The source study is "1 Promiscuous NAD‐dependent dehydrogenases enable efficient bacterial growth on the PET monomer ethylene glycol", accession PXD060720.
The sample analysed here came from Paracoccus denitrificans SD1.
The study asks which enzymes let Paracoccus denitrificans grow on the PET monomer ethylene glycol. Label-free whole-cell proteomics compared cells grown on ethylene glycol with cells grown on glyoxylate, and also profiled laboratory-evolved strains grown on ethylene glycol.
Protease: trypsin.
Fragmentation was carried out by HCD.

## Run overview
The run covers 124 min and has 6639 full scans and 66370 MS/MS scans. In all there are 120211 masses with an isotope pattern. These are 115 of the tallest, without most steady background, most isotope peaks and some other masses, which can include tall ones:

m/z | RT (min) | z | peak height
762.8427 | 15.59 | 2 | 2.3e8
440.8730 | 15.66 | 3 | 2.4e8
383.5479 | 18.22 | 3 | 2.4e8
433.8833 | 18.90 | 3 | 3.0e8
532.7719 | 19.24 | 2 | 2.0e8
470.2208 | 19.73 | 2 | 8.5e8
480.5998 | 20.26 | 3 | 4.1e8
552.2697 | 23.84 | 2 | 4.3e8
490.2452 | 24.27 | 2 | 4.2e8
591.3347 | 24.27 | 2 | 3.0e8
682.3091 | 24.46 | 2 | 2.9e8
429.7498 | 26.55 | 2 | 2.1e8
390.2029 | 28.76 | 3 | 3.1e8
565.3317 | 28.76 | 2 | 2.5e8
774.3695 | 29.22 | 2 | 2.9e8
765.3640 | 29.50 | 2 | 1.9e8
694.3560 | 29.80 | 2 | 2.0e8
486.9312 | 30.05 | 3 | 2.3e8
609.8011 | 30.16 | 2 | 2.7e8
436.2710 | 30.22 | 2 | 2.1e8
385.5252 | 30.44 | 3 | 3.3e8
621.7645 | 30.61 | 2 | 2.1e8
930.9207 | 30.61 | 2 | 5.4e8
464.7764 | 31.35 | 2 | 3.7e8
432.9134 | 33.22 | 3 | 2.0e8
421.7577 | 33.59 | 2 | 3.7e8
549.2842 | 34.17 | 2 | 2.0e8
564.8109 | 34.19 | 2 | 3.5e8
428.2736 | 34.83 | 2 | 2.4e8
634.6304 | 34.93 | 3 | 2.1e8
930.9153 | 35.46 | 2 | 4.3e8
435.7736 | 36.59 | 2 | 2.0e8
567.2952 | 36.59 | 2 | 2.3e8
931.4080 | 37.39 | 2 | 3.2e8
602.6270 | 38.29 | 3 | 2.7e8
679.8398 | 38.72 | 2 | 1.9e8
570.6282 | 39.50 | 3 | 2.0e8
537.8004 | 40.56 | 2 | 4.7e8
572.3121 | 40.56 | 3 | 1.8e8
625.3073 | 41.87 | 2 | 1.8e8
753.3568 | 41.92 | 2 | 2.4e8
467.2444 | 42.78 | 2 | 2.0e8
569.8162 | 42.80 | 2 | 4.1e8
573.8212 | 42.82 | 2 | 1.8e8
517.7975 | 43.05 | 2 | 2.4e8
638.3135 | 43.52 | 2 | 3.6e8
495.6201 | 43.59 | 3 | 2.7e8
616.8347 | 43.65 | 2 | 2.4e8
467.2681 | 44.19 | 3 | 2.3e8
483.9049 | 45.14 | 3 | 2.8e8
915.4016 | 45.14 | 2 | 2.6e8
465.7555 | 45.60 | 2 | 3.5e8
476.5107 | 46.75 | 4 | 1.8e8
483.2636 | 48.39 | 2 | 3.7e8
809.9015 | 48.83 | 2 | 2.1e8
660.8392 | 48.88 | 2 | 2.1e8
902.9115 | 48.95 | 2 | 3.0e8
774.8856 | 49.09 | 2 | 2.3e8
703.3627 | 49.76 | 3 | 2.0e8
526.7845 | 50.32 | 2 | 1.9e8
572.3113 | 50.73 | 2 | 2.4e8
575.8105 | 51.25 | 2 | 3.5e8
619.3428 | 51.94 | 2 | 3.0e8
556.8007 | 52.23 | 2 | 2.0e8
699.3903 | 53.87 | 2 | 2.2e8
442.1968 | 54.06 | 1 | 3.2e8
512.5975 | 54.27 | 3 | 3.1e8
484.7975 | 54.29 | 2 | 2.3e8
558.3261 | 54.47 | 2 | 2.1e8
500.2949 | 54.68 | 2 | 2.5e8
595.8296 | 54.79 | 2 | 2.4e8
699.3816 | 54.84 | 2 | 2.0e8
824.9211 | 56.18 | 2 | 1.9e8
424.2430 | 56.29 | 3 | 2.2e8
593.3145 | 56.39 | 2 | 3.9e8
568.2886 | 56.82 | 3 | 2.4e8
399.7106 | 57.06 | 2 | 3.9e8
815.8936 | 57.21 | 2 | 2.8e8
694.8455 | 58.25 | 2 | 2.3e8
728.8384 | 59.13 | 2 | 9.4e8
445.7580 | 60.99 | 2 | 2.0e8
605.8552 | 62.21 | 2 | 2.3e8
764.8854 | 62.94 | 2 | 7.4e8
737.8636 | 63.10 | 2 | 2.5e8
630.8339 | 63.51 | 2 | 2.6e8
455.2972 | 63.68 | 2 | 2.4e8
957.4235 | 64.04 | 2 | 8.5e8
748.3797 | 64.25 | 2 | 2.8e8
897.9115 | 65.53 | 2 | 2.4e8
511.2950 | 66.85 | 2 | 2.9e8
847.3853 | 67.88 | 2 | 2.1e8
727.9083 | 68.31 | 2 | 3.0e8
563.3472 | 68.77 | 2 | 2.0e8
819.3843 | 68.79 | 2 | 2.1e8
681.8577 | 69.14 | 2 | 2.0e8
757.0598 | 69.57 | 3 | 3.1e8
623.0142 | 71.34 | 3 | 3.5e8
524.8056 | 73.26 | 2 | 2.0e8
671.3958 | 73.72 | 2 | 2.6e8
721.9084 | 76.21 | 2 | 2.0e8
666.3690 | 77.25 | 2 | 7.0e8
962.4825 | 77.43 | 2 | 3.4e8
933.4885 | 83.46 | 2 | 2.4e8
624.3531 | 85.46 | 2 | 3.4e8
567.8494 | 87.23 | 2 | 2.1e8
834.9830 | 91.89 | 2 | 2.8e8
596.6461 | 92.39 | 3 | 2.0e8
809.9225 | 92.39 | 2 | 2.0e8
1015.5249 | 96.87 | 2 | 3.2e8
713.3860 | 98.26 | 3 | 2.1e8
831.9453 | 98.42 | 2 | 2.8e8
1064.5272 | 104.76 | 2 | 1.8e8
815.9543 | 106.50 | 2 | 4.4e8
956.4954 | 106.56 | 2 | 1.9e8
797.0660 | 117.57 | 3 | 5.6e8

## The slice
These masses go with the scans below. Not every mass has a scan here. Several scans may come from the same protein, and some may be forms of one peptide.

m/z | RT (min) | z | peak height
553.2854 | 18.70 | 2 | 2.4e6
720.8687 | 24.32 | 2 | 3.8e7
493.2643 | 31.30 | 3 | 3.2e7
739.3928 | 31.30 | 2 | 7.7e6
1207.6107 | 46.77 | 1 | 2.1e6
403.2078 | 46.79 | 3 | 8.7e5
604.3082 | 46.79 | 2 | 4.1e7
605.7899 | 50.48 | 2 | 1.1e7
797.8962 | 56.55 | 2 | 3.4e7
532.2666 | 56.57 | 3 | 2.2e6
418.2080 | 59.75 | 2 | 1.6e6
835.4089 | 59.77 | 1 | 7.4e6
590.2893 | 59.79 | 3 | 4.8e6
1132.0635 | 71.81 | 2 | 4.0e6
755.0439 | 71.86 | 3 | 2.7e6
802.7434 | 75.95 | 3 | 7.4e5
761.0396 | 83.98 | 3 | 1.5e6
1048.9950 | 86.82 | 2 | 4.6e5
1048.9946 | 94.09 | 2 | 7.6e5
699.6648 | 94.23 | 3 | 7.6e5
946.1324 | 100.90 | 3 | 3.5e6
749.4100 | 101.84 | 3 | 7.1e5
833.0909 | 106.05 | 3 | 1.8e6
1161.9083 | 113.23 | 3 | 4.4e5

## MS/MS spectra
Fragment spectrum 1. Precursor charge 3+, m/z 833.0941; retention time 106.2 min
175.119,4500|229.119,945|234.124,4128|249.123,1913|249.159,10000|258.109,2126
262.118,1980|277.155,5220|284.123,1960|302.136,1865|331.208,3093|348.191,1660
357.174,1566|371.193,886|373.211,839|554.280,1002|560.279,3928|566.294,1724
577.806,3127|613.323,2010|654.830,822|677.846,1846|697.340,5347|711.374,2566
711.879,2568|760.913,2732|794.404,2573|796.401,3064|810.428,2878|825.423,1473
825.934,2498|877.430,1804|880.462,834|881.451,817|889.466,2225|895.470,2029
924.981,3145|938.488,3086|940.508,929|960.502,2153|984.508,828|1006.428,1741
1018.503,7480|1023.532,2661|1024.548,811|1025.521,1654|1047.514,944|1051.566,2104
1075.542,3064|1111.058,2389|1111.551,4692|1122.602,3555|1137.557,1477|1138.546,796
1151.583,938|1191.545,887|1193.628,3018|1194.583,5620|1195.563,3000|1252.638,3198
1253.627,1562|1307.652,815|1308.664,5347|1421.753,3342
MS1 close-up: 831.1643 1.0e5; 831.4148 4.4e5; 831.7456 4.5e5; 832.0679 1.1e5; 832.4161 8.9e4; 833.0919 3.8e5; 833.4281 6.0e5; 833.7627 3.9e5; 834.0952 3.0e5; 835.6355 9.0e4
Annotated peaks:
175.119 y1 +R
331.208 y3 +GV
560.279 y6 +GGD
697.340 y7 +H
810.428 y8 +L
938.488 y9 +Q
1051.566 y10 +L
1122.602 y11 +A
1193.628 y12 +A
1308.664 y13 +D
654.830 y13++
1421.753 y14 +I
711.374 y14++
760.913 y15++ +V
825.423 y16++ +E
889.466 y17++ +Q
924.981 y18++ +A
960.502 y19++ +A
1075.542 y21++ +TE
1111.058 y22++ +A
277.155 b2 +LY
348.191 b3 +A
880.462 y17-H2O++
249.159 a2
229.119 internal EV
258.109 internal QE
284.123 internal ATE-H2O
302.136 internal ATE
357.174 internal QEV
371.193 internal IDAA
711.879 y14++ 13C
1111.551 y22++ 13C
Rank 1: LYATEAAQEVIDAALQLHGGDGVR
Conf.: firm, 99%

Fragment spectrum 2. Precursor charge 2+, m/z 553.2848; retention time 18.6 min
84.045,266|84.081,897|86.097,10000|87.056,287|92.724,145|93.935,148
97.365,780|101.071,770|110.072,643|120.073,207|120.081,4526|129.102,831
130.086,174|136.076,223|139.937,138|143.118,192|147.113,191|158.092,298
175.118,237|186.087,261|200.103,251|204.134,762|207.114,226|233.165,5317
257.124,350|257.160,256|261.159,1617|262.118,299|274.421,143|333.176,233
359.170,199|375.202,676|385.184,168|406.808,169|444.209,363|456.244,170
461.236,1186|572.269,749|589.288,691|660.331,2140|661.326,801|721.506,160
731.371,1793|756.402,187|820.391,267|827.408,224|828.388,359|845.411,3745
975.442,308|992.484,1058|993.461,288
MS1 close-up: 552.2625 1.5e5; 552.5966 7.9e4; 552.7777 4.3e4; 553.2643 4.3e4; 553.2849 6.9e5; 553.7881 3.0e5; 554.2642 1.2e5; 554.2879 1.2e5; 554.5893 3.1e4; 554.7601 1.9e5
Annotated peaks:
147.113 y1 +K
204.134 y2 +G
333.176 y3 +E
461.236 y4 +Q
589.288 y5 +Q
660.331 y6 +A
731.371 y7 +A
845.411 y8 +N
992.484 y9 +F
261.159 b2 +IF
375.202 b3 +N
129.102 y1-H2O
130.086 y1-NH3
444.209 y4-NH3
572.269 y5-NH3
827.408 y8-H2O
828.388 y8-NH3
975.442 y9-NH3
233.165 a2
158.092 internal NA-CO
186.087 internal NA
200.103 internal AQ
257.124 internal QQ
262.118 internal FN
385.184 internal NAAQ
84.045 E-H2O immonium
84.081 K-NH3 immonium
86.097 L/I immonium
87.056 N immonium
101.071 Q immonium
120.081 F immonium
Rank 1: IFNAAQQEGK
Conf.: firm, 99%

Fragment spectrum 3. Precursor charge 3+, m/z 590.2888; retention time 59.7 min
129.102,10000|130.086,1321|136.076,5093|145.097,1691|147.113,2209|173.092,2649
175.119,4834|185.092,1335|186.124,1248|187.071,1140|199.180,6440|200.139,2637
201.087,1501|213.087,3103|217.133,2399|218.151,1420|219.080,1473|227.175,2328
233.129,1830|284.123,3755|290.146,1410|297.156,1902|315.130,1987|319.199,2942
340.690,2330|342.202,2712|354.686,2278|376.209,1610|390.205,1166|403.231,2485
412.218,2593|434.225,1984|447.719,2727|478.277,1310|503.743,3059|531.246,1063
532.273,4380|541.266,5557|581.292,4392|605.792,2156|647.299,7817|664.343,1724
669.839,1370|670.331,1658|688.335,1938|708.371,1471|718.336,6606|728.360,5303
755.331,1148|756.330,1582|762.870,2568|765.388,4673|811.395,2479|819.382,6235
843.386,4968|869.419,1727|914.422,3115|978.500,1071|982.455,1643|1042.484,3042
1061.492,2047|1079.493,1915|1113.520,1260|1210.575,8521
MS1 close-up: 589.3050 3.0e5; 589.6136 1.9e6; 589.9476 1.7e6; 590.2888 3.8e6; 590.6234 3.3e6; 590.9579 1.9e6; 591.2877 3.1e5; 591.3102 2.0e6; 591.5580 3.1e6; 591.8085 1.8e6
Annotated peaks:
147.113 y1 +K
218.151 y2 +A
319.199 y3 +T
434.225 y4 +D
581.292 y5 +F
728.360 y6 +F
843.386 y7 +D
914.422 y8 +A
1042.484 y10 +GA
1113.520 y11 +A
1210.575 y12 +P
605.792 y12++
669.839 y13++ +K
762.870 y15++ +DA
811.395 y16++ +P
541.266 y16+++
129.102 y1-H2O
130.086 y1-NH3
200.139 y2-H2O
217.133 a2
284.123 internal PDA
297.156 internal PAGA
315.130 internal GAAD
412.218 internal PDAK
Rank 1: FPDAKPAGAADFFDTAK
Conf.: firm, 99%

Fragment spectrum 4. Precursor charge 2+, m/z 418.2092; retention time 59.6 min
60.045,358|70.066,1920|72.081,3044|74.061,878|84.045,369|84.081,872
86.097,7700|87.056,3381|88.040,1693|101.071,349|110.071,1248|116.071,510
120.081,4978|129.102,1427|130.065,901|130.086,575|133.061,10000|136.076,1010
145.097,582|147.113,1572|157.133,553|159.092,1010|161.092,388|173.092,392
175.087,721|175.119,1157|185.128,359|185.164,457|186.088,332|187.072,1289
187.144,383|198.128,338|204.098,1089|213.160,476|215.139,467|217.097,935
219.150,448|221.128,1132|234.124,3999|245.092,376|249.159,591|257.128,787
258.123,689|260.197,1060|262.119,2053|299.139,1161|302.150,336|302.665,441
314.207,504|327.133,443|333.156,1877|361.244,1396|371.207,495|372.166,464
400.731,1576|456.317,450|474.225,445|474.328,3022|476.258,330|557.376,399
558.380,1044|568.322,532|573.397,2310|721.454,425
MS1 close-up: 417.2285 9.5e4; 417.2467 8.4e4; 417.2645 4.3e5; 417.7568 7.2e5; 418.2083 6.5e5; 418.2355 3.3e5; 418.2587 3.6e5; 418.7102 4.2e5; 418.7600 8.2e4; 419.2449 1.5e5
Annotated peaks:
133.061 y1 +N
204.098 y2 +A
262.119 b2 +FN
333.156 b3 +A
186.088 y2-H2O
187.072 y2-NH3
245.092 b2-NH3
234.124 a2
157.133 internal LA-CO
185.128 internal LA
258.123 internal AW
371.207 internal AWL
372.166 internal NAW
86.097 L/I immonium
87.056 N immonium
120.081 F immonium
159.092 W immonium
Rank 1: FNAWLAN
Conf.: good, 90%

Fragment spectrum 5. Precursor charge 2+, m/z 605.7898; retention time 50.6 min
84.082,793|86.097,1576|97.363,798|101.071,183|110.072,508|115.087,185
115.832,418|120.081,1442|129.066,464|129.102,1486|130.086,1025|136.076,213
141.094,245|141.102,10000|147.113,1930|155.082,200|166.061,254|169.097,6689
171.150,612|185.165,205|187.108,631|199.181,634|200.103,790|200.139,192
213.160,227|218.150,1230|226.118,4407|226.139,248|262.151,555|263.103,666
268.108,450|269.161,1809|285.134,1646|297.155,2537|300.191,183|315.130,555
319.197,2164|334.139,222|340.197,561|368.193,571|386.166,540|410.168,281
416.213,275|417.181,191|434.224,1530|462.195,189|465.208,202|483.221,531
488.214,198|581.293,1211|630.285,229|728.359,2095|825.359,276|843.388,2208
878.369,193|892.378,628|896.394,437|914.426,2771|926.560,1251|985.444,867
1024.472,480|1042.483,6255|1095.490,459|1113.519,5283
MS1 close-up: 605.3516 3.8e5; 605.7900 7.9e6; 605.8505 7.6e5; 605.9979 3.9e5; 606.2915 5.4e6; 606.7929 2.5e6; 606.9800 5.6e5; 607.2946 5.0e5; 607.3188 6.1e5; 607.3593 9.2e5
Relative to scan 3, this peptide measures about 558.28 Da lighter. Recurring here: that scan's y3, y4, y5, y6, y7, y8, y10 and y11.
Annotated peaks:
147.113 y1 +K
218.150 y2 +A
319.197 y3 +T
434.224 y4 +D
581.293 y5 +F
728.359 y6 +F
843.388 y7 +D
914.426 y8 +A
1042.483 y10 +GA
1113.519 y11 +A
169.097 b2 +PA
226.118 b3 +G
297.155 b4 +A
368.193 b5 +A
483.221 b6 +D
630.285 b7 +F
892.378 b9 +FD
129.102 y1-H2O
130.086 y1-NH3
200.139 y2-H2O
416.213 y4-H2O
1024.472 y10-H2O
465.208 b6-H2O
141.102 a2
269.161 a4
340.197 a5
101.071 internal AG-CO
129.066 internal AG
200.103 internal AGA
263.103 internal DF
315.130 internal GAAD
334.139 internal ADF
410.168 internal DFF
84.082 K-NH3 immonium
120.081 F immonium
Rank 1: PAGAADFFDTAK
Conf.: firm, 99%

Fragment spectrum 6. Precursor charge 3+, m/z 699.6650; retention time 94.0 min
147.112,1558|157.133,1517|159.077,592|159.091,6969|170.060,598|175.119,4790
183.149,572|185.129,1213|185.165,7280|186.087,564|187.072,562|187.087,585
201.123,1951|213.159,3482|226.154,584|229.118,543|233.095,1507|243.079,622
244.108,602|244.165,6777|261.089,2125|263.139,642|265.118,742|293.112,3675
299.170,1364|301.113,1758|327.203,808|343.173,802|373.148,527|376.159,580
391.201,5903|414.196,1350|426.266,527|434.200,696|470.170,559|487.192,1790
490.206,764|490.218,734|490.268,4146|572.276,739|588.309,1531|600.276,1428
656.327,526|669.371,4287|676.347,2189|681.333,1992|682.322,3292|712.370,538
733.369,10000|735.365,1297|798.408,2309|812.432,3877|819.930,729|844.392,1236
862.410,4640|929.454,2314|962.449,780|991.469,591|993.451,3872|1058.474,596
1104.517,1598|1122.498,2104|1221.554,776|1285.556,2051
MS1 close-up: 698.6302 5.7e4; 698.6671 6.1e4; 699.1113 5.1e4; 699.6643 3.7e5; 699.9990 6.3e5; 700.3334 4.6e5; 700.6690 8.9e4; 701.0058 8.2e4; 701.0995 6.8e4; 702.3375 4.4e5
Annotated peaks:
147.112 y1 +K
244.165 y2 +P
391.201 y3 +M[Oxidation]
490.268 y4 +V
676.347 y5 +W
733.369 y6 +G
862.410 y7 +E
993.451 y8 +M
1122.498 y9 +E
1285.556 y10 +Y
213.159 b2 +IV
812.432 b7
226.154 y2-H2O
327.203 y3-CH4SO
669.371 y6-CH4SO
798.408 y7-CH4SO
844.392 y7-H2O
929.454 y8-CH4SO
1221.554 y10-CH4SO
681.333 b6-H2O
682.322 b6-NH3
185.165 a2
159.077 internal EG-CO
186.087 internal GQ
187.072 internal EG
233.095 internal EM-CO
243.079 internal EM-H2O
244.108 internal GW
261.089 internal EM
265.118 internal YE-CO
293.112 internal YE
299.170 internal GQI
301.113 internal DGQ
343.173 internal GWV
373.148 internal EGW
414.196 internal DGQI
487.192 internal WDGQ
159.091 W immonium
Rank 1: IVWDGQIYEMEGWVM[Oxidation]PK
Conf.: firm, 99%

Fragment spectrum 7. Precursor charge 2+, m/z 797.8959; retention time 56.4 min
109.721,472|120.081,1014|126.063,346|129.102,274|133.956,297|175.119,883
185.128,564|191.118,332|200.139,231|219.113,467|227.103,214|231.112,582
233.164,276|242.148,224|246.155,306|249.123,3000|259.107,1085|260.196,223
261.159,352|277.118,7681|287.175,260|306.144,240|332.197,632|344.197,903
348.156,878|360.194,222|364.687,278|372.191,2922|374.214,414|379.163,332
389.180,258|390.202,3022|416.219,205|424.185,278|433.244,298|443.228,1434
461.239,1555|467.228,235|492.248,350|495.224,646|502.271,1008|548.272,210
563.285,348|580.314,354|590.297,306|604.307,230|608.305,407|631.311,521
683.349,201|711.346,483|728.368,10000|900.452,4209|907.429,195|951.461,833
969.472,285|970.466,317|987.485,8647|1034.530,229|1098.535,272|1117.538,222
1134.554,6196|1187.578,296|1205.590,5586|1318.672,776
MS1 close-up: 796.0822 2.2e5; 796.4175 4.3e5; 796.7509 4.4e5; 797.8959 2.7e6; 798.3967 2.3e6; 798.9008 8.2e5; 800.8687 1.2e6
Annotated peaks:
175.119 y1 +R
246.155 y2 +A
374.214 y3 +Q
502.271 y4 +Q
631.311 y5 +E
728.368 y6 +P
900.452 y8 +TA
987.485 y9 +S
1134.554 y10 +F
1205.590 y11 +A
1318.672 y12 +I
277.118 b2 +EF
390.202 b3 +I
461.239 b4 +A
608.305 b5 +F
711.346 y6-NH3
969.472 y9-H2O
970.466 y9-NH3
1187.578 y11-H2O
259.107 b2-H2O
372.191 b3-H2O
443.228 b4-H2O
590.297 b5-H2O
249.123 a2
433.244 a4
580.314 a5
185.128 internal IA
191.118 internal AF-CO
219.113 internal AF
227.103 internal PE
233.164 internal FI-CO
261.159 internal FI
306.144 internal AFS
332.197 internal FIA
120.081 F immonium
Rank 1: EFIAFSTAPEQQAR
Conf.: firm, 99%

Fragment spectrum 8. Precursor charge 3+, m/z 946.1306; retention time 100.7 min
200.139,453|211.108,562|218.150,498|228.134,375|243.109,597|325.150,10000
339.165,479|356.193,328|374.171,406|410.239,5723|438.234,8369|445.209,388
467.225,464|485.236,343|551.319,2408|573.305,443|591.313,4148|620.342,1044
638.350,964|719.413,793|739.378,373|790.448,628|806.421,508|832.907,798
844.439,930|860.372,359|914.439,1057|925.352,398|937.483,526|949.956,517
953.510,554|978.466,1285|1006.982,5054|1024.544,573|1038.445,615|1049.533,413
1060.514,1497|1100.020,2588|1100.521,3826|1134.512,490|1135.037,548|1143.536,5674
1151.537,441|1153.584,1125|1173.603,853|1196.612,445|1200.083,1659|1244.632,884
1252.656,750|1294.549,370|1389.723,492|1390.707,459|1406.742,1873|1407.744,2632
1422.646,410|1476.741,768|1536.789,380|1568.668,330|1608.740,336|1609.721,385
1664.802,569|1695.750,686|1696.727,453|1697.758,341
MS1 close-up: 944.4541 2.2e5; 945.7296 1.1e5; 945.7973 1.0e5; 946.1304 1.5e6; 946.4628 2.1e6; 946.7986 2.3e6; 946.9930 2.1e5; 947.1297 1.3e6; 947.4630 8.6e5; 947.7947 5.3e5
Annotated peaks:
218.150 y2 +AK
591.313 y5 +PFE
719.413 y6 +K
790.448 y7 +A
953.510 y8 +Y
1024.544 y9 +A
1153.584 y10 +E
1252.656 y11 +V
1389.723 y12 +H
1476.741 y13 +S
1664.802 y15 +GM
832.907 y15++
914.439 y16++ +Y
949.956 y17++ +A
978.466 y18++ +G
1006.982 y19++ +G
1100.020 y20++ +W
1143.536 y21++ +S
1200.083 y22++ +L
211.108 b2 +[Gln->pyro-Glu]-QV
325.150 b3 +N
438.234 b4 +L
551.319 b5 +L
638.350 b6 +S
200.139 y2-H2O
573.305 y5-H2O
620.342 b6-H2O
806.421 b7-H2O
410.239 a4
228.134 internal NL
374.171 internal PFE
445.209 internal PFEA
1100.521 y20++ 13C
Rank 1: [Gln->pyro-Glu]-QVNLLSWGGAYGMSHVEAYAKPFEAK
Conf.: firm, 99%

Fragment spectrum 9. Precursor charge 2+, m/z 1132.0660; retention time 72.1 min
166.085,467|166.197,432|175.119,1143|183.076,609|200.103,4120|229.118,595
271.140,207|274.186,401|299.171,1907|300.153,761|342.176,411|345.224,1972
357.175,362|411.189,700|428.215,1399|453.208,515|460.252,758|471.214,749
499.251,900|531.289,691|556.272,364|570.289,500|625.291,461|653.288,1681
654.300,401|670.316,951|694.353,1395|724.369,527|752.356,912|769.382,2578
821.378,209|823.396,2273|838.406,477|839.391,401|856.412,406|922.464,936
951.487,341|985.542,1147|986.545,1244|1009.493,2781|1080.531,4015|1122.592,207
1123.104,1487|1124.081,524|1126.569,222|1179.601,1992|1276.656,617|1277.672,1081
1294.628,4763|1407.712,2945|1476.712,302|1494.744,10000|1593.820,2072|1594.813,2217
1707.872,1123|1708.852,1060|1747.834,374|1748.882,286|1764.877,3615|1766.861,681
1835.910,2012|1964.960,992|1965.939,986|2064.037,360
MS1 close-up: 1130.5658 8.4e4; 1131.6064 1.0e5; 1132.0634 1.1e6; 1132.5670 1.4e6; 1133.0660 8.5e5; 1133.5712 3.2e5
Annotated peaks:
175.119 y1 +R
274.186 y2 +V
345.224 y3 +A
460.252 y4 +D
531.289 y5 +A
694.353 y6 +Y
823.396 y7 +E
922.464 y8 +V
1009.493 y9 +S
1080.531 y10 +A
1179.601 y11 +V
1294.628 y12 +D
1407.712 y13 +I
1494.744 y14 +S
1593.820 y15 +V
1764.877 y17 +GN
1835.910 y18 +A
1964.960 y19 +E
2064.037 y20 +V
200.103 b2 +AQ
299.171 b3 +V
428.215 b4 +E
499.251 b5 +A
556.272 b6 +G
670.316 b7 +N
769.382 b8 +V
856.412 b9 +S
183.076 b2-NH3
411.189 b4-NH3
653.288 b7-NH3
752.356 b8-NH3
838.406 b9-H2O
839.391 b9-NH3
951.487 b10-H2O
229.118 internal VE
271.140 internal GNV
300.153 internal VEA
342.176 internal AGNV
357.175 internal QVE
1594.813 y15 13C
Rank 1: AQVEAGNVSIDVASVEYADAVR
Conf.: firm, 99%

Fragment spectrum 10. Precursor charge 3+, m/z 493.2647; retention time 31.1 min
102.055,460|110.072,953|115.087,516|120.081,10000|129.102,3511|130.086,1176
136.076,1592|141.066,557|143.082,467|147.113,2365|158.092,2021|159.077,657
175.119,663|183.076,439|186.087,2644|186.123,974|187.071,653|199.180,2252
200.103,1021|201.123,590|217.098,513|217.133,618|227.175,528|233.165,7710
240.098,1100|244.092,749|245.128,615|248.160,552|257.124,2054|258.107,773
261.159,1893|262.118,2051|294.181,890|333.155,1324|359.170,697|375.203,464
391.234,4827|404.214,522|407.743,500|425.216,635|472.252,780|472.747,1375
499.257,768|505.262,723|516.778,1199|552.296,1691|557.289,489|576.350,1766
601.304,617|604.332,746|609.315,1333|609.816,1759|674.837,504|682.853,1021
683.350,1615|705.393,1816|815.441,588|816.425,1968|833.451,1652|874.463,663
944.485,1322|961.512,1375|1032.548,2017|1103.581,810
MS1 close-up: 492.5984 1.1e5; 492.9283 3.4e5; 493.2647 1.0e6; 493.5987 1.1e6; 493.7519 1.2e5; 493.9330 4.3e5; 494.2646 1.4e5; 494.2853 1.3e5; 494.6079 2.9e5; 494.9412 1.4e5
Against scan 2, this peptide measures about 372.22 Da heavier. The peaks in common include that scan's b2, b3 and y1. Shifted by that mass: that scan's y2 to 576.350 (y5 here), y3 to 705.393 (y6 here), y4 to 833.451 (y7 here), y5 to 961.512 (y8 here), y6 to 1032.548 (y9 here).
Annotated peaks:
147.113 y1 +K
294.181 y2 +F
391.234 y3 +P
576.350 y5 +GK
705.393 y6 +E
833.451 y7 +Q
961.512 y8 +Q
1032.548 y9 +A
516.778 y9++
1103.581 y10 +A
552.296 y10++
609.315 y11++ +N
682.853 y12++ +F
261.159 b2 +IF
375.203 b3 +N
129.102 y1-H2O
130.086 y1-NH3
815.441 y7-H2O
816.425 y7-NH3
944.485 y8-NH3
472.252 y8-H2O++
472.747 y8-NH3++
233.165 a2
115.087 internal AA-CO
143.082 internal AA
158.092 internal NA-CO
159.077 internal EG-CO
186.087 internal NA
186.123 internal GK
187.071 internal EG
200.103 internal AQ
217.133 internal PF-CO
240.098 internal QE-H2O
245.128 internal PF
257.124 internal QQ
258.107 internal QE
262.118 internal FN
333.155 internal FNA
102.055 E immonium
120.081 F immonium
609.816 y11++ 13C
683.350 y12++ 13C
Rank 1: IFNAAQQEGKPFK
Conf.: firm, 99%

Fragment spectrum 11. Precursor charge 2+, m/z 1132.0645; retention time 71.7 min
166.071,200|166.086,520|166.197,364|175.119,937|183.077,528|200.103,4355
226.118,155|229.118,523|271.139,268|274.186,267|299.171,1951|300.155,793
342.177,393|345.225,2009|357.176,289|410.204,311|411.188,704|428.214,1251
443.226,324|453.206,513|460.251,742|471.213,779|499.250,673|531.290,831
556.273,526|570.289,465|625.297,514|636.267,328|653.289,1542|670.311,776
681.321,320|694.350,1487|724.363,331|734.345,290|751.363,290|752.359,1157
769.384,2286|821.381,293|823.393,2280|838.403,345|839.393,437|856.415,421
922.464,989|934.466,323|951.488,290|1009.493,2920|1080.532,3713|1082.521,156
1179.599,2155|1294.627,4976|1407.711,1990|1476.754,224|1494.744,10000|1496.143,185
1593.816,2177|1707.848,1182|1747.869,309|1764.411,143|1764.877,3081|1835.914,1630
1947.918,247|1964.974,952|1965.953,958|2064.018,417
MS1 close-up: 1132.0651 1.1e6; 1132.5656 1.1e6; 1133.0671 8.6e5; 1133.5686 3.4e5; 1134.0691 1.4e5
Same precursor as scan 9 and at about the same time. Recurring here: scan 9's y11, y12, y13, y14, y15, y17, y18 and y20.
Annotated peaks:
175.119 y1 +R
274.186 y2 +V
345.225 y3 +A
460.251 y4 +D
531.290 y5 +A
694.350 y6 +Y
823.393 y7 +E
922.464 y8 +V
1009.493 y9 +S
1080.532 y10 +A
1179.599 y11 +V
1294.627 y12 +D
1407.711 y13 +I
1494.744 y14 +S
1593.816 y15 +V
1707.848 y16 +N
1764.877 y17 +G
1835.914 y18 +A
2064.018 y20 +VE
200.103 b2 +AQ
299.171 b3 +V
428.214 b4 +E
499.250 b5 +A
556.273 b6 +G
670.311 b7 +N
769.384 b8 +V
856.415 b9 +S
443.226 y4-NH3
1947.918 y19-NH3
183.077 b2-NH3
410.204 b4-H2O
411.188 b4-NH3
653.289 b7-NH3
752.359 b8-NH3
838.403 b9-H2O
839.393 b9-NH3
951.488 b10-H2O
229.118 internal VE
271.139 internal GNV
300.155 internal VEA
342.177 internal AGNV
357.176 internal QVE
Rank 1: AQVEAGNVSIDVASVEYADAVR
Conf.: firm, 99%

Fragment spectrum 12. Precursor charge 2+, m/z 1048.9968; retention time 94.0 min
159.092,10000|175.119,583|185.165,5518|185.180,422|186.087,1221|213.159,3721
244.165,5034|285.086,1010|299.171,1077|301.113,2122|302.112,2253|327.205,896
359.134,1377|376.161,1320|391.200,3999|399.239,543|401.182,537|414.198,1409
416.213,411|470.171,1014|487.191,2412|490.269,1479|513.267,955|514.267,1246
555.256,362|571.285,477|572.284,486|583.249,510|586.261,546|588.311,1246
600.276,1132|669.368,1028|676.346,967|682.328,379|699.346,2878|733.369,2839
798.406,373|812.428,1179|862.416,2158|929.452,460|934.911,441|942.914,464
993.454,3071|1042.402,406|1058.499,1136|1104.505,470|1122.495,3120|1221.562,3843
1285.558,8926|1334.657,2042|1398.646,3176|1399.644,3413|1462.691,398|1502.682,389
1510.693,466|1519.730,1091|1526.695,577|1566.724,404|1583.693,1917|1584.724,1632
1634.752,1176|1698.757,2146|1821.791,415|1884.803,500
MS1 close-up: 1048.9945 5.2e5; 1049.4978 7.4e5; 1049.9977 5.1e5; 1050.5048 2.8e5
The same neutral mass as scan 6, at another charge and at about the same time. Shared peaks include scan 6's y3, y4, y5, y6, y7, y8, y9 and y10.
Annotated peaks:
244.165 y2 +PK
391.200 y3 +M[Oxidation]
490.269 y4 +V
676.346 y5 +W
733.369 y6 +G
862.416 y7 +E
993.454 y8 +M
1122.495 y9 +E
1285.558 y10 +Y
1398.646 y11 +I
1526.695 y12 +Q
1698.757 y14 +DG
1884.803 y15 +W
942.914 y15++
213.159 b2 +IV
399.239 b3 +W
514.267 b4 +D
571.285 b5 +G
699.346 b6 +Q
812.428 b7 +I
327.205 y3-CH4SO
669.368 y6-CH4SO
929.452 y8-CH4SO
1058.499 y9-CH4SO
1221.562 y10-CH4SO
1519.730 y13-CH4SO
1634.752 y14-CH4SO
682.328 b6-NH3
185.165 a2
186.087 internal GQ
299.171 internal GQI
301.113 internal DGQ
302.112 internal WD
359.134 internal WDG
401.182 internal VWD
414.198 internal DGQI
487.191 internal WDGQ
159.092 W immonium
1399.644 y11 13C
Rank 1: IVWDGQIYEMEGWVM[Oxidation]PK
Conf.: firm, 99%

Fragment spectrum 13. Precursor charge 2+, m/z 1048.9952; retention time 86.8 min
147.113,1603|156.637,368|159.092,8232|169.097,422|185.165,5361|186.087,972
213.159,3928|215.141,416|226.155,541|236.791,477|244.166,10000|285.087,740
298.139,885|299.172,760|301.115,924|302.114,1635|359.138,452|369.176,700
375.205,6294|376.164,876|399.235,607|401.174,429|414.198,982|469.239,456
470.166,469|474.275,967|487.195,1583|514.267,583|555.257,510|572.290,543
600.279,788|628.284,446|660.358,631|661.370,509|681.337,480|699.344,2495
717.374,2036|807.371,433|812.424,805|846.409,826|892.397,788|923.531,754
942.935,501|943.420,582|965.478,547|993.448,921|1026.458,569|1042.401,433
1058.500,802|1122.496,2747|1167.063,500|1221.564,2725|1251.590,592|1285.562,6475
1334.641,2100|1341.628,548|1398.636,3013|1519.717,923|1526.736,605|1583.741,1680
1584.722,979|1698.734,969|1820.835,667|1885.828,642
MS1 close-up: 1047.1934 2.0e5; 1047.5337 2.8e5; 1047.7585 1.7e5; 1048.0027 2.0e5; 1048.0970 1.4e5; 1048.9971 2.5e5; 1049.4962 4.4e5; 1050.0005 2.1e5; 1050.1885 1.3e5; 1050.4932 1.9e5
The same neutral mass as scan 6, in a different charge state, but 7 min earlier. A modification may sit on another residue here, which would move the fragments between the two sites. The peaks in common include that scan's b2, b7, y1, y2, y8, y9 and y10.
Annotated peaks:
147.113 y1 +K
244.166 y2 +P
375.205 y3 +M
474.275 y4 +V
660.358 y5 +W
717.374 y6 +G
846.409 y7 +E
993.448 y8 +M[Oxidation]
1122.496 y9 +E
1285.562 y10 +Y
1398.636 y11 +I
1583.741 y13 +GQ
1698.734 y14 +D
942.935 y15++ +W
213.159 b2 +IV
399.235 b3 +W
514.267 b4 +D
699.344 b6 +GQ
812.424 b7 +I
1251.590 b10 +YEM[Oxidation]
226.155 y2-H2O
1058.500 y9-CH4SO
1221.564 y10-CH4SO
1334.641 y11-CH4SO
1519.717 y13-CH4SO
1820.835 y15-CH4SO
681.337 b6-H2O
185.165 a2
186.087 internal GQ
299.172 internal GQI
301.115 internal DGQ
302.114 internal WD
414.198 internal DGQI
487.195 internal WDGQ
159.092 W immonium
Rank 1: IVWDGQIYEM[Oxidation]EGWVMPK
Conf.: firm, 99%

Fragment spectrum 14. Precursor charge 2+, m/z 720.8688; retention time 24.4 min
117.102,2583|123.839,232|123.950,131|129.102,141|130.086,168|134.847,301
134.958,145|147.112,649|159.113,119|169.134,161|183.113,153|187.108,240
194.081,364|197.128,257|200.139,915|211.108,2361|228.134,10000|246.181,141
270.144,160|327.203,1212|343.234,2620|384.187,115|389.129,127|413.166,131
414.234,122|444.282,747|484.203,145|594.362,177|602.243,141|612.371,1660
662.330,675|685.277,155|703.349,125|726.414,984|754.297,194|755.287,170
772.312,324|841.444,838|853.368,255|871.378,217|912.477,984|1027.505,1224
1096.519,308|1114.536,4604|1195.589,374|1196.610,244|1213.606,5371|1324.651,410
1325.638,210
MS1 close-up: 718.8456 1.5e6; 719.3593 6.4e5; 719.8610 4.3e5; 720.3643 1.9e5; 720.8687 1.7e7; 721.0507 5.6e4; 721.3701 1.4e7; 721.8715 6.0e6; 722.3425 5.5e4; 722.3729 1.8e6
Annotated peaks:
147.112 y1 +K
246.181 y2 +V
343.234 y3 +P
444.282 y4 +T
612.371 y6 +PA
726.414 y7 +N
841.444 y8 +D
912.477 y9 +A
1027.505 y10 +D
1114.536 y11 +S
1213.606 y12 +V
228.134 b2 +VQ
327.203 b3 +V
414.234 b4 +S
129.102 y1-H2O
130.086 y1-NH3
594.362 y6-H2O
1096.519 y11-H2O
1195.589 y12-H2O
662.330 y13-H2O++
211.108 b2-NH3
200.139 a2
159.113 internal VS-CO
169.134 internal PV-CO
187.108 internal VS
197.128 internal PV
270.144 internal PAT
384.187 internal NPAT
389.129 internal SDAD
Rank 1: VQVSDADNPATPVK
Conf.: firm, 99%

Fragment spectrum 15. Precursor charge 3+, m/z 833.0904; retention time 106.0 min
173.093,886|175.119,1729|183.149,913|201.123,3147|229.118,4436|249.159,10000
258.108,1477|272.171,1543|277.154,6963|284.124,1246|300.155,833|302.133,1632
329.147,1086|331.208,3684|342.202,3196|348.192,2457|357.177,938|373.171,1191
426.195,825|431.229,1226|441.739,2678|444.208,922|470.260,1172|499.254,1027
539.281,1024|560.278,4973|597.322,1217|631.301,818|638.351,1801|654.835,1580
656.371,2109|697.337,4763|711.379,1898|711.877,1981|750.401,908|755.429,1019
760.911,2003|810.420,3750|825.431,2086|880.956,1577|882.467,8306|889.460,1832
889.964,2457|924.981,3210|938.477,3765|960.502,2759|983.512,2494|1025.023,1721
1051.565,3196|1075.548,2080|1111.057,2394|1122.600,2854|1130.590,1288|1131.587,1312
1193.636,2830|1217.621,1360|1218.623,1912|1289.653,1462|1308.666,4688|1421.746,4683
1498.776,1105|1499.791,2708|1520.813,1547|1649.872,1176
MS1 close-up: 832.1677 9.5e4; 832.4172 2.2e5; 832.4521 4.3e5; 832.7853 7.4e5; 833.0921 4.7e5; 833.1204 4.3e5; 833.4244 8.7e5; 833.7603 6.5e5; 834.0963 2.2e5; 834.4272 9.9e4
The same precursor as scan 1 and at about the same time. Recurring here: scan 1's y14++, y15++, y16++, y17++, y18++, y19++, y21++ and y22++.
Annotated peaks:
175.119 y1 +R
331.208 y3 +GV
560.278 y6 +GGD
697.337 y7 +H
810.420 y8 +L
938.477 y9 +Q
1051.565 y10 +L
1122.600 y11 +A
1193.636 y12 +A
597.322 y12++
1308.666 y13 +D
654.835 y13++
1421.746 y14 +I
711.379 y14++
1520.813 y15 +V
760.911 y15++
1649.872 y16 +E
825.431 y16++
889.460 y17++ +Q
924.981 y18++ +A
960.502 y19++ +A
1025.023 y20++ +E
1075.548 y21++ +T
1111.057 y22++ +A
277.154 b2 +LY
348.192 b3 +A
880.956 y17-NH3++
431.229 b4-H2O
249.159 a2
173.093 internal AT
258.108 internal QE
284.124 internal ATE-H2O
300.155 internal IDA
302.133 internal ATE
329.147 internal AQE
357.177 internal QEV
373.171 internal ATEA
711.877 y14++ 13C
889.964 y17++ 13C
Rank 1: LYATEAAQEVIDAALQLHGGDGVR
Conf.: firm, 99%
Probably mixed in: DIIAGSVVLEPLASFTPEGEVVPR (3+, m/z 832.45): b2 229.118, y2 272.171, b3 342.202, b5 470.260, y6 656.371, b8 755.429, y8 882.467, y9 983.512, y11 1217.621

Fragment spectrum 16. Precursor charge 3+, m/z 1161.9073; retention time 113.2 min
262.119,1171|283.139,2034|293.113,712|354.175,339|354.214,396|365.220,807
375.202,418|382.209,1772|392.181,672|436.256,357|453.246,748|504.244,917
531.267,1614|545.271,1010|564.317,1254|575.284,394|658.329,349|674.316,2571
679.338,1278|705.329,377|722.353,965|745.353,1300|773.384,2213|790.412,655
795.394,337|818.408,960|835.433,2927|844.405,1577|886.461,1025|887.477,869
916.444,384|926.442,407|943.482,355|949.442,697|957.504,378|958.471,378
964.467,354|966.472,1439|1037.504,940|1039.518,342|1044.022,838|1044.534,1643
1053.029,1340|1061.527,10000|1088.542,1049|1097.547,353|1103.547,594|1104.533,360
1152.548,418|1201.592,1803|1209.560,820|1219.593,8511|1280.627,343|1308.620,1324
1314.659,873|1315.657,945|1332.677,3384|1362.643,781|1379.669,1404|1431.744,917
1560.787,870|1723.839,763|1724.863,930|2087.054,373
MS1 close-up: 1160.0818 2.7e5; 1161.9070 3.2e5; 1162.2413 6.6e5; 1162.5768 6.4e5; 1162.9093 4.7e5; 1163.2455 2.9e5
Annotated peaks:
365.220 y3 +FAK
436.256 y4 +A
564.317 y5 +Q
679.338 y6 +D
964.467 y9 +EGV
1061.527 y10 +P
531.267 y10++
1219.593 y12 +GT
1332.677 y13 +L
1431.744 y14 +V
1560.787 y15 +E
1723.839 y16 +Y
1053.029 y20++
1088.542 y21++ +A
262.119 b2 +FN
375.202 b3 +L
504.244 b4 +E
722.353 b6 +FA
835.433 b7 +L
966.472 b8 +M
1037.504 b9 +A
1152.548 b10 +D
1209.560 b11 +G
1308.620 b12 +V
1379.669 b13 +A
1201.592 y12-H2O
1314.659 y13-H2O
1315.657 y13-NH3
658.329 y13-NH3++
2087.054 y20-H2O
1044.022 y20-H2O++
705.329 b6-NH3
818.408 b7-NH3
949.442 b8-NH3
1362.643 b13-NH3
1280.627 a12
283.139 internal PGQ
293.113 internal YE
354.175 internal APGQ
382.209 internal PGQV
392.181 internal VYE
545.271 internal PGQVY
674.316 internal PGQVYE
Rank 1: FNLEFALMADGVAPGQVYEVLGTPEGVDQAFAK
Conf.: firm, 98%

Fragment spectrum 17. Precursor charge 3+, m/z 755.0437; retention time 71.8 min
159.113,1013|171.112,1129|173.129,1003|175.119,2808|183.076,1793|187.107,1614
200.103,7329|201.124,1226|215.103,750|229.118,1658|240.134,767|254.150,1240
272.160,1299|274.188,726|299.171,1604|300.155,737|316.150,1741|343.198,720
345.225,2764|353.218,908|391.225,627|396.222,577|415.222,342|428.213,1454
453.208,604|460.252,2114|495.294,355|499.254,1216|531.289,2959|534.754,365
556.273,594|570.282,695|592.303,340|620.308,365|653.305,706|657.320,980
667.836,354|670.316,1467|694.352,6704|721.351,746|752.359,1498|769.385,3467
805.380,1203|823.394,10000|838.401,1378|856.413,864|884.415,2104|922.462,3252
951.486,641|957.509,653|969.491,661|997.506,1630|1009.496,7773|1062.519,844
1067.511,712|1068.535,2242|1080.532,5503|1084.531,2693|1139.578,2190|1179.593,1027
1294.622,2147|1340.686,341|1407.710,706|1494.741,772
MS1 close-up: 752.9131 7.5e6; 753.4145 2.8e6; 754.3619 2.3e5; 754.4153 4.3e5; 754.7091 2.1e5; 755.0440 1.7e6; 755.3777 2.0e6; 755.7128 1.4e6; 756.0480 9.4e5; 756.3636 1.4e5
The same neutral mass as scan 11, in a different charge state and at about the same time. Recurring here: scan 11's y7, y8, y9, y10, y11, y12, y13 and y14.
Annotated peaks:
175.119 y1 +R
274.188 y2 +V
345.225 y3 +A
460.252 y4 +D
531.289 y5 +A
694.352 y6 +Y
823.394 y7 +E
922.462 y8 +V
1009.496 y9 +S
1080.532 y10 +A
1179.593 y11 +V
1294.622 y12 +D
1407.710 y13 +I
1494.741 y14 +S
200.103 b2 +AQ
299.171 b3 +V
428.213 b4 +E
499.254 b5 +A
556.273 b6 +G
670.316 b7 +N
769.385 b8 +V
856.413 b9 +S
1084.531 b11 +ID
805.380 y7-H2O
1062.519 y10-H2O
183.076 b2-NH3
752.359 b8-NH3
838.401 b9-H2O
951.486 b10-H2O
159.113 internal VS-CO
171.112 internal VA
173.129 internal SI-CO
187.107 internal VS
201.124 internal SI
215.103 internal DV
229.118 internal VE
300.155 internal VEA
316.150 internal SID
415.222 internal VSID
Rank 1: AQVEAGNVSIDVASVEYADAVR
Conf.: firm, 99%

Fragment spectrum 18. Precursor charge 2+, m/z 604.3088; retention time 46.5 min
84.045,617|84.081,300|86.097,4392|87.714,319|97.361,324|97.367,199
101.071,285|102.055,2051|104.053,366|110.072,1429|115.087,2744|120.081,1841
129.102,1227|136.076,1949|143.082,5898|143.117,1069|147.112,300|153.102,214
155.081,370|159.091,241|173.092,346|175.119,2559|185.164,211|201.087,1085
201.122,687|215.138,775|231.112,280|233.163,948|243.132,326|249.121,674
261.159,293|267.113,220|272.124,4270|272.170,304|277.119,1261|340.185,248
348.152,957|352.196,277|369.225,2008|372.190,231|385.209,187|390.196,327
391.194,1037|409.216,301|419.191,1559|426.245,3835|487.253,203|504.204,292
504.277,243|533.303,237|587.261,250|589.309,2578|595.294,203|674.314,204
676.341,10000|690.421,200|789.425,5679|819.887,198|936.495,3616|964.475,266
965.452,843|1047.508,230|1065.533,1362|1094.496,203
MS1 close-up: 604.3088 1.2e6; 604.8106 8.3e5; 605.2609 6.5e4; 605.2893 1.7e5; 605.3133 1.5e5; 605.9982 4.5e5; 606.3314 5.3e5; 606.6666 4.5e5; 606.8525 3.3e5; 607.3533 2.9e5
Annotated peaks:
175.119 y1 +R
272.170 y2 +P
369.225 y3 +P
426.245 y4 +G
589.309 y5 +Y
676.341 y6 +S
789.425 y7 +I
936.495 y8 +F
1065.533 y9 +E
143.082 b2 +AA
272.124 b3 +E
419.191 b4 +F
352.196 y3-NH3
409.216 y4-NH3
115.087 a2
391.194 a4
155.081 internal GP
173.092 internal AE-CO
201.087 internal AE
201.122 internal IS
233.163 internal FI-CO
249.121 internal EF-CO
261.159 internal FI
277.119 internal EF
84.045 E-H2O immonium
86.097 L/I immonium
102.055 E immonium
120.081 F immonium
136.076 Y immonium
Rank 1: AAEFISYGPPR
Conf.: firm, 99%

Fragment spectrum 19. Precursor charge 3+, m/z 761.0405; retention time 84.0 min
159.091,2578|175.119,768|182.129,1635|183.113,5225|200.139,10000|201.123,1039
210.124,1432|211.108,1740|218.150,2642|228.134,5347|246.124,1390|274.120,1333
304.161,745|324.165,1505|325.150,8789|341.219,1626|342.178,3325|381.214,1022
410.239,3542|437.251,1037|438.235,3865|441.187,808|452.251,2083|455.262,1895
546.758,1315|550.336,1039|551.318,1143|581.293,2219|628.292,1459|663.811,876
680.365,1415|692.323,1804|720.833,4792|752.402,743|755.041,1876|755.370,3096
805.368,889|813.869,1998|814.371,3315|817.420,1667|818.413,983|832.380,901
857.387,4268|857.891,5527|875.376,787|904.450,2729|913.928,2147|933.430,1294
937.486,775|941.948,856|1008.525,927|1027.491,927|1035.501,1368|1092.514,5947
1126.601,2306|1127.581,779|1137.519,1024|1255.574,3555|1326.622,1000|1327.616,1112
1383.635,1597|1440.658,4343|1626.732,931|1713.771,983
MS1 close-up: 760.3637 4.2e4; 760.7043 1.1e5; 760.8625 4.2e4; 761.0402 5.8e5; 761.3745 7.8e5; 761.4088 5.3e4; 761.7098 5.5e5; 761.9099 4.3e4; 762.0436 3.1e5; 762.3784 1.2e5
Annotated peaks:
218.150 y2 +AK
381.214 y3 +Y
452.251 y4 +A
581.293 y5 +E
680.365 y6 +V
817.420 y7 +H
904.450 y8 +S
1035.501 y9 +M
1092.514 y10 +G
546.758 y10++
1255.574 y11 +Y
628.292 y11++
1326.622 y12 +A
663.811 y12++
1383.635 y13 +G
692.323 y13++
1440.658 y14 +G
720.833 y14++
1626.732 y15 +W
813.869 y15++
1713.771 y16 +S
857.387 y16++
913.928 y17++ +L
1027.491 y19++ +NL
228.134 b2 +QV
342.178 b3 +N
455.262 b4 +L
201.123 y2-NH3
805.368 y15-NH3++
210.124 b2-H2O
211.108 b2-NH3
324.165 b3-H2O
325.150 b3-NH3
437.251 b4-H2O
438.235 b4-NH3
550.336 b5-H2O
551.318 b5-NH3
937.486 b9-H2O
1008.525 b10-H2O
941.948 b18-H2O++
200.139 a2
755.041 precursor-H2O+++
755.370 precursor-NH3+++
246.124 internal SW-CO
274.120 internal SW
341.219 internal NLL
159.091 W immonium
814.371 y15++ 13C
857.891 y16++ 13C
1327.616 y12 13C
Rank 1: QVNLLSWGGAYGMSHVEAYAK
Conf.: firm, 99%

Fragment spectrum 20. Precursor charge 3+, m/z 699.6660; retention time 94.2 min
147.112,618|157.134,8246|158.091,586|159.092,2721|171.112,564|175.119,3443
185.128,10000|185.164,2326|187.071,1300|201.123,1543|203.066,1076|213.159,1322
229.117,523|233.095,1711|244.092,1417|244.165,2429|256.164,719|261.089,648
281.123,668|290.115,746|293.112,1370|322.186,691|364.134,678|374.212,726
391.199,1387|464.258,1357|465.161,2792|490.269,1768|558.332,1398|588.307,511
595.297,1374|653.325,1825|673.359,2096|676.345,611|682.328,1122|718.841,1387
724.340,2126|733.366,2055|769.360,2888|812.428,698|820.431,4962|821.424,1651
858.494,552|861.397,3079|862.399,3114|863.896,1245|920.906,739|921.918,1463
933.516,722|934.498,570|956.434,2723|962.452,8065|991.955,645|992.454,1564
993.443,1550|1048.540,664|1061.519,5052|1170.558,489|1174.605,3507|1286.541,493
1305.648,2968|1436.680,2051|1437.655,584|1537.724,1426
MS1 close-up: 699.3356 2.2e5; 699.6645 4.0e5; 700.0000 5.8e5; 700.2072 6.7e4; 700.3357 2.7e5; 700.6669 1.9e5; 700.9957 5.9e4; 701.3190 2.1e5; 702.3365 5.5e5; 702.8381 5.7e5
The same neutral mass as scan 13, in a different charge state, but 7 min later. A modification may sit on another residue here, which would move the fragments between the two sites. The peaks in common include scan 13's b2, b7, y1, y2 and y8.
Annotated peaks:
147.112 y1 +K
244.165 y2 +P
391.199 y3 +M[Oxidation]
490.269 y4 +V
676.345 y5 +W
733.366 y6 +G
862.399 y7 +E
993.443 y8 +M
992.454 y16++
213.159 b2 +IV
812.428 b7
185.164 a2
159.092 W immonium
Rank 1: IVWDGQIYEMEGWVM[Oxidation]PK
Conf.: firm, 99%
Probably mixed in: LAADGMTMMLVTHEMAFAR (3+, m/z 699.33): y1 175.119, b2 185.128, b3 256.164, y4 464.258, y5 595.297, y6 724.340, y7 861.397, y8 962.452, y9 1061.519, y10 1174.605, y12 1436.680, y13 1537.724

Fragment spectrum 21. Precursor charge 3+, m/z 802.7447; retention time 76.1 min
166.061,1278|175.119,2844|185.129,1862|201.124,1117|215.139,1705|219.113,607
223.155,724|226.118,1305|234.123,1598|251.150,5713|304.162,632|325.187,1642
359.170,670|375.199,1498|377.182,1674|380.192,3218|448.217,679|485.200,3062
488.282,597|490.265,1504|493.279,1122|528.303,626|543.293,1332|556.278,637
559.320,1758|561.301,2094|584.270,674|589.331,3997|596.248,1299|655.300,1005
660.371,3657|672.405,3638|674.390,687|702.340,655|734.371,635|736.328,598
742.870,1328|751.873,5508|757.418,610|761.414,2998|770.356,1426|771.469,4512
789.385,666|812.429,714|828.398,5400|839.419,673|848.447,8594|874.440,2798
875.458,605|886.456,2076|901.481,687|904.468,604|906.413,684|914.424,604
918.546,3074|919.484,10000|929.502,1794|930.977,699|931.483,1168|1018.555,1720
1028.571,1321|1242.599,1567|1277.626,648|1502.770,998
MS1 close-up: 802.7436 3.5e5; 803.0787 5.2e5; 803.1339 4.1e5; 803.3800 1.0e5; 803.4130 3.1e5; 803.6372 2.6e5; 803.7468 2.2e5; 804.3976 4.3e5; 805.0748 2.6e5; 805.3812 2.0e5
Annotated peaks:
175.119 y1 +R
304.162 y2 +E
375.199 y3 +A
488.282 y4 +L
589.331 y5 +T
660.371 y6 +A
761.414 y7 +T
848.447 y8 +S
919.484 y9 +A
1018.555 y10 +V
1277.626 y13 +GSD
751.873 y16++ +PGA
185.129 b2 +AI
490.265 b5 +SAF
561.301 b6 +A
674.390 b7 +L
904.468 b9 +TE
901.481 y9-H2O
742.870 y16-H2O++
325.187 b4-H2O
543.293 b6-H2O
757.418 b8-H2O
201.124 internal IS
215.139 internal LT
219.113 internal AF
226.118 internal PGA
377.182 internal SAFA
485.200 internal PGAGSD
Rank 1: AISAFALTEPGAGSDVASTATLAER
Conf.: firm, 99%

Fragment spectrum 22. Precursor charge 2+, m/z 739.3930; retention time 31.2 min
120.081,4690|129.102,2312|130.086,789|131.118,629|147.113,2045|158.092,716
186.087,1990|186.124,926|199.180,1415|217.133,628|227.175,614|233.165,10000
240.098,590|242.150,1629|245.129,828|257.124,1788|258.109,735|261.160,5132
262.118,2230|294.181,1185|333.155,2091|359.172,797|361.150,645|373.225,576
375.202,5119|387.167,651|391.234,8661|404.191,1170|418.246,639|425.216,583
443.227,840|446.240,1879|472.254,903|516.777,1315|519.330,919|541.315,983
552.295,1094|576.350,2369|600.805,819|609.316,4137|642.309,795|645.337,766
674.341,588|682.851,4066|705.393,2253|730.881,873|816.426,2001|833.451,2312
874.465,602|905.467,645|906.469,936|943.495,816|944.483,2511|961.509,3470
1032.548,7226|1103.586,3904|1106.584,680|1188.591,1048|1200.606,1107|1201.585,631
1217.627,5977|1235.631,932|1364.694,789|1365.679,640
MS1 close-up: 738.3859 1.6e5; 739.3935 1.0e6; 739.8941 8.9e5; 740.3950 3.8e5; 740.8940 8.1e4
Same neutral mass as scan 10, at another charge and at about the same time. The peaks in common include scan 10's y7, y8, y9, y9++, y10, y10++, y11++ and y12++.
Annotated peaks:
147.113 y1 +K
294.181 y2 +F
391.234 y3 +P
519.330 y4 +K
576.350 y5 +G
705.393 y6 +E
833.451 y7 +Q
961.509 y8 +Q
1032.548 y9 +A
516.777 y9++
1103.586 y10 +A
552.295 y10++
1217.627 y11 +N
609.316 y11++
1364.694 y12 +F
682.851 y12++
261.160 b2 +IF
375.202 b3 +N
446.240 b4 +A
645.337 b6 +AQ
129.102 y1-H2O
130.086 y1-NH3
373.225 y3-H2O
816.426 y7-NH3
943.495 y8-H2O
944.483 y8-NH3
472.254 y8-H2O++
1200.606 y11-NH3
600.805 y11-NH3++
674.341 y12-NH3++
233.165 a2
418.246 a4
730.881 precursor-NH3++
158.092 internal NA-CO
186.087 internal NA
186.124 internal GK
217.133 internal PF-CO
240.098 internal QE-H2O
245.129 internal PF
257.124 internal QQ
258.109 internal QE
262.118 internal FN
333.155 internal FNA
404.191 internal FNAA
443.227 internal QEGK
120.081 F immonium
Rank 1: IFNAAQQEGKPFK
Conf.: firm, 99%

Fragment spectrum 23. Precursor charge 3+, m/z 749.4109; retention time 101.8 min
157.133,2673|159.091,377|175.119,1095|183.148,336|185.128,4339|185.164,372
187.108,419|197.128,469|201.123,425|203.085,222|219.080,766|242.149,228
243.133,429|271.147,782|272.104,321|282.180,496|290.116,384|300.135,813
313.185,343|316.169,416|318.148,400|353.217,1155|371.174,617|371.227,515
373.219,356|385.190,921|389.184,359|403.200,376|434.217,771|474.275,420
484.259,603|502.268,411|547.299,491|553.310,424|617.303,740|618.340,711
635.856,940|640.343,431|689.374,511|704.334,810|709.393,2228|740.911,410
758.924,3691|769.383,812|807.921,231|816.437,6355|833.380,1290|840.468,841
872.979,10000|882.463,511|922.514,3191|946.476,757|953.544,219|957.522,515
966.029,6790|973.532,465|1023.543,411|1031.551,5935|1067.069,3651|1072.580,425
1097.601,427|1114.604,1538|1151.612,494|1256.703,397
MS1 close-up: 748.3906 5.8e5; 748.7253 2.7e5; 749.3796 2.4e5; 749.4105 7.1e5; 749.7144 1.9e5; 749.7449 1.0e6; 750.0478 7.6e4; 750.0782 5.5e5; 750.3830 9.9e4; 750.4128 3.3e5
Annotated peaks:
175.119 y1 +R
434.217 y4 +GMA
547.299 y5 +L
618.340 y6 +A
689.374 y7 +A
1114.604 y12
635.856 y13++ +R
709.393 y14++ +F
758.924 y15++ +V
816.437 y16++ +D
872.979 y17++ +L
922.514 y18++ +V
966.029 y19++ +S
1031.551 y20++ +M
1067.069 y21++ +A
185.128 b2 +IA
316.169 b3 +M
403.200 b4 +S
502.268 b5 +V
807.921 y16-NH3++
957.522 y19-NH3++
385.190 b4-H2O
484.259 b5-H2O
157.133 a2
474.275 a5
187.108 internal SV
201.123 internal TV
203.085 internal AM
219.080 internal MS
242.149 internal ALG
272.104 internal AMS-H2O
290.116 internal AMS
300.135 internal MSV-H2O
313.185 internal AALG
318.148 internal MSV
389.184 internal AMSV
Rank 1: IAMSVLDVFRPTVGAAALGMAR
Conf.: firm, 99%

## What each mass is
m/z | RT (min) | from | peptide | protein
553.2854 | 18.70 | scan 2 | IFNAAQQEGK | Extracellular solute-binding protein, family 1 (A1B400)
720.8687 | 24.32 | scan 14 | VQVSDADNPATPVK | Extracellular solute-binding protein, family 1 (A1B400)
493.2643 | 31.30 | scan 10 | IFNAAQQEGKPFK | Extracellular solute-binding protein, family 1 (A1B400)
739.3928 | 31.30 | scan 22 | IFNAAQQEGKPFK | Extracellular solute-binding protein, family 1 (A1B400)
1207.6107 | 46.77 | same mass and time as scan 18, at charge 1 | AAEFISYGPPR | Extracellular solute-binding protein, family 1 (A1B400)
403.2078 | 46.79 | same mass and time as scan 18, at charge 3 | AAEFISYGPPR | Extracellular solute-binding protein, family 1 (A1B400)
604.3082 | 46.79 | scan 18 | AAEFISYGPPR | Extracellular solute-binding protein, family 1 (A1B400)
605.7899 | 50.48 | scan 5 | PAGAADFFDTAK | Extracellular solute-binding protein, family 1 (A1B400)
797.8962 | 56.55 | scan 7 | EFIAFSTAPEQQAR | Extracellular solute-binding protein, family 1 (A1B400)
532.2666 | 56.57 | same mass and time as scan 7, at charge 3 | EFIAFSTAPEQQAR | Extracellular solute-binding protein, family 1 (A1B400)
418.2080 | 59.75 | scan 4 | FNAWLAN | Extracellular solute-binding protein, family 1 (A1B400)
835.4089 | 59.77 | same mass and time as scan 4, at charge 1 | FNAWLAN | Extracellular solute-binding protein, family 1 (A1B400)
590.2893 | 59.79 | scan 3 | FPDAKPAGAADFFDTAK | Extracellular solute-binding protein, family 1 (A1B400)
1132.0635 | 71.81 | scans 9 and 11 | AQVEAGNVSIDVASVEYADAVR | Extracellular solute-binding protein, family 1 (A1B400)
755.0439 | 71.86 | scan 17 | AQVEAGNVSIDVASVEYADAVR | Extracellular solute-binding protein, family 1 (A1B400)
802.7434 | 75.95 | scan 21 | AISAFALTEPGAGSDVASTATLAER | Acyl-CoA dehydrogenase domain protein (A1BCA7)
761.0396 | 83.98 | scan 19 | QVNLLSWGGAYGMSHVEAYAK | Extracellular solute-binding protein, family 1 (A1B400)
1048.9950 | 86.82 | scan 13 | IVWDGQIYEM[Oxidation]EGWVMPK | Extracellular solute-binding protein, family 1 (A1B400)
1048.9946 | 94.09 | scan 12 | IVWDGQIYEMEGWVM[Oxidation]PK | Extracellular solute-binding protein, family 1 (A1B400)
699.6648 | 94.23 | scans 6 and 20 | IVWDGQIYEMEGWVM[Oxidation]PK | Extracellular solute-binding protein, family 1 (A1B400)
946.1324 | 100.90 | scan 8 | [Gln->pyro-Glu]-QVNLLSWGGAYGMSHVEAYAKPFEAK | Extracellular solute-binding protein, family 1 (A1B400)
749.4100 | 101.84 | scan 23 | IAMSVLDVFRPTVGAAALGMAR | Acyl-CoA dehydrogenase domain protein (A1BCA7)
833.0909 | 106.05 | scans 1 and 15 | LYATEAAQEVIDAALQLHGGDGVR | Acyl-CoA dehydrogenase domain protein (A1BCA7)
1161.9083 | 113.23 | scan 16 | FNLEFALMADGVAPGQVYEVLGTPEGVDQAFAK | Extracellular solute-binding protein, family 1 (A1B400)

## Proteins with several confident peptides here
- Scans 1, 15, 21 and 23: 3 peptides of Acyl-CoA dehydrogenase domain protein (Pden_5091, A1BCA7). These scans cover residues 119-143, 232-253 and 320-343 of its 378 residues.
- Scans 2, 3, 4, 5, 6, 7, 8, 9, 10, 11, 12, 13, 14, 16, 17, 18, 19, 20 and 22: 13 peptides of Extracellular solute-binding protein, family 1 (Pden_2152, A1B400). These scans cover residues 25-50, 55-90, 144-160, 173-205, 241-270, 280-304 and 354-360 of its 360 residues.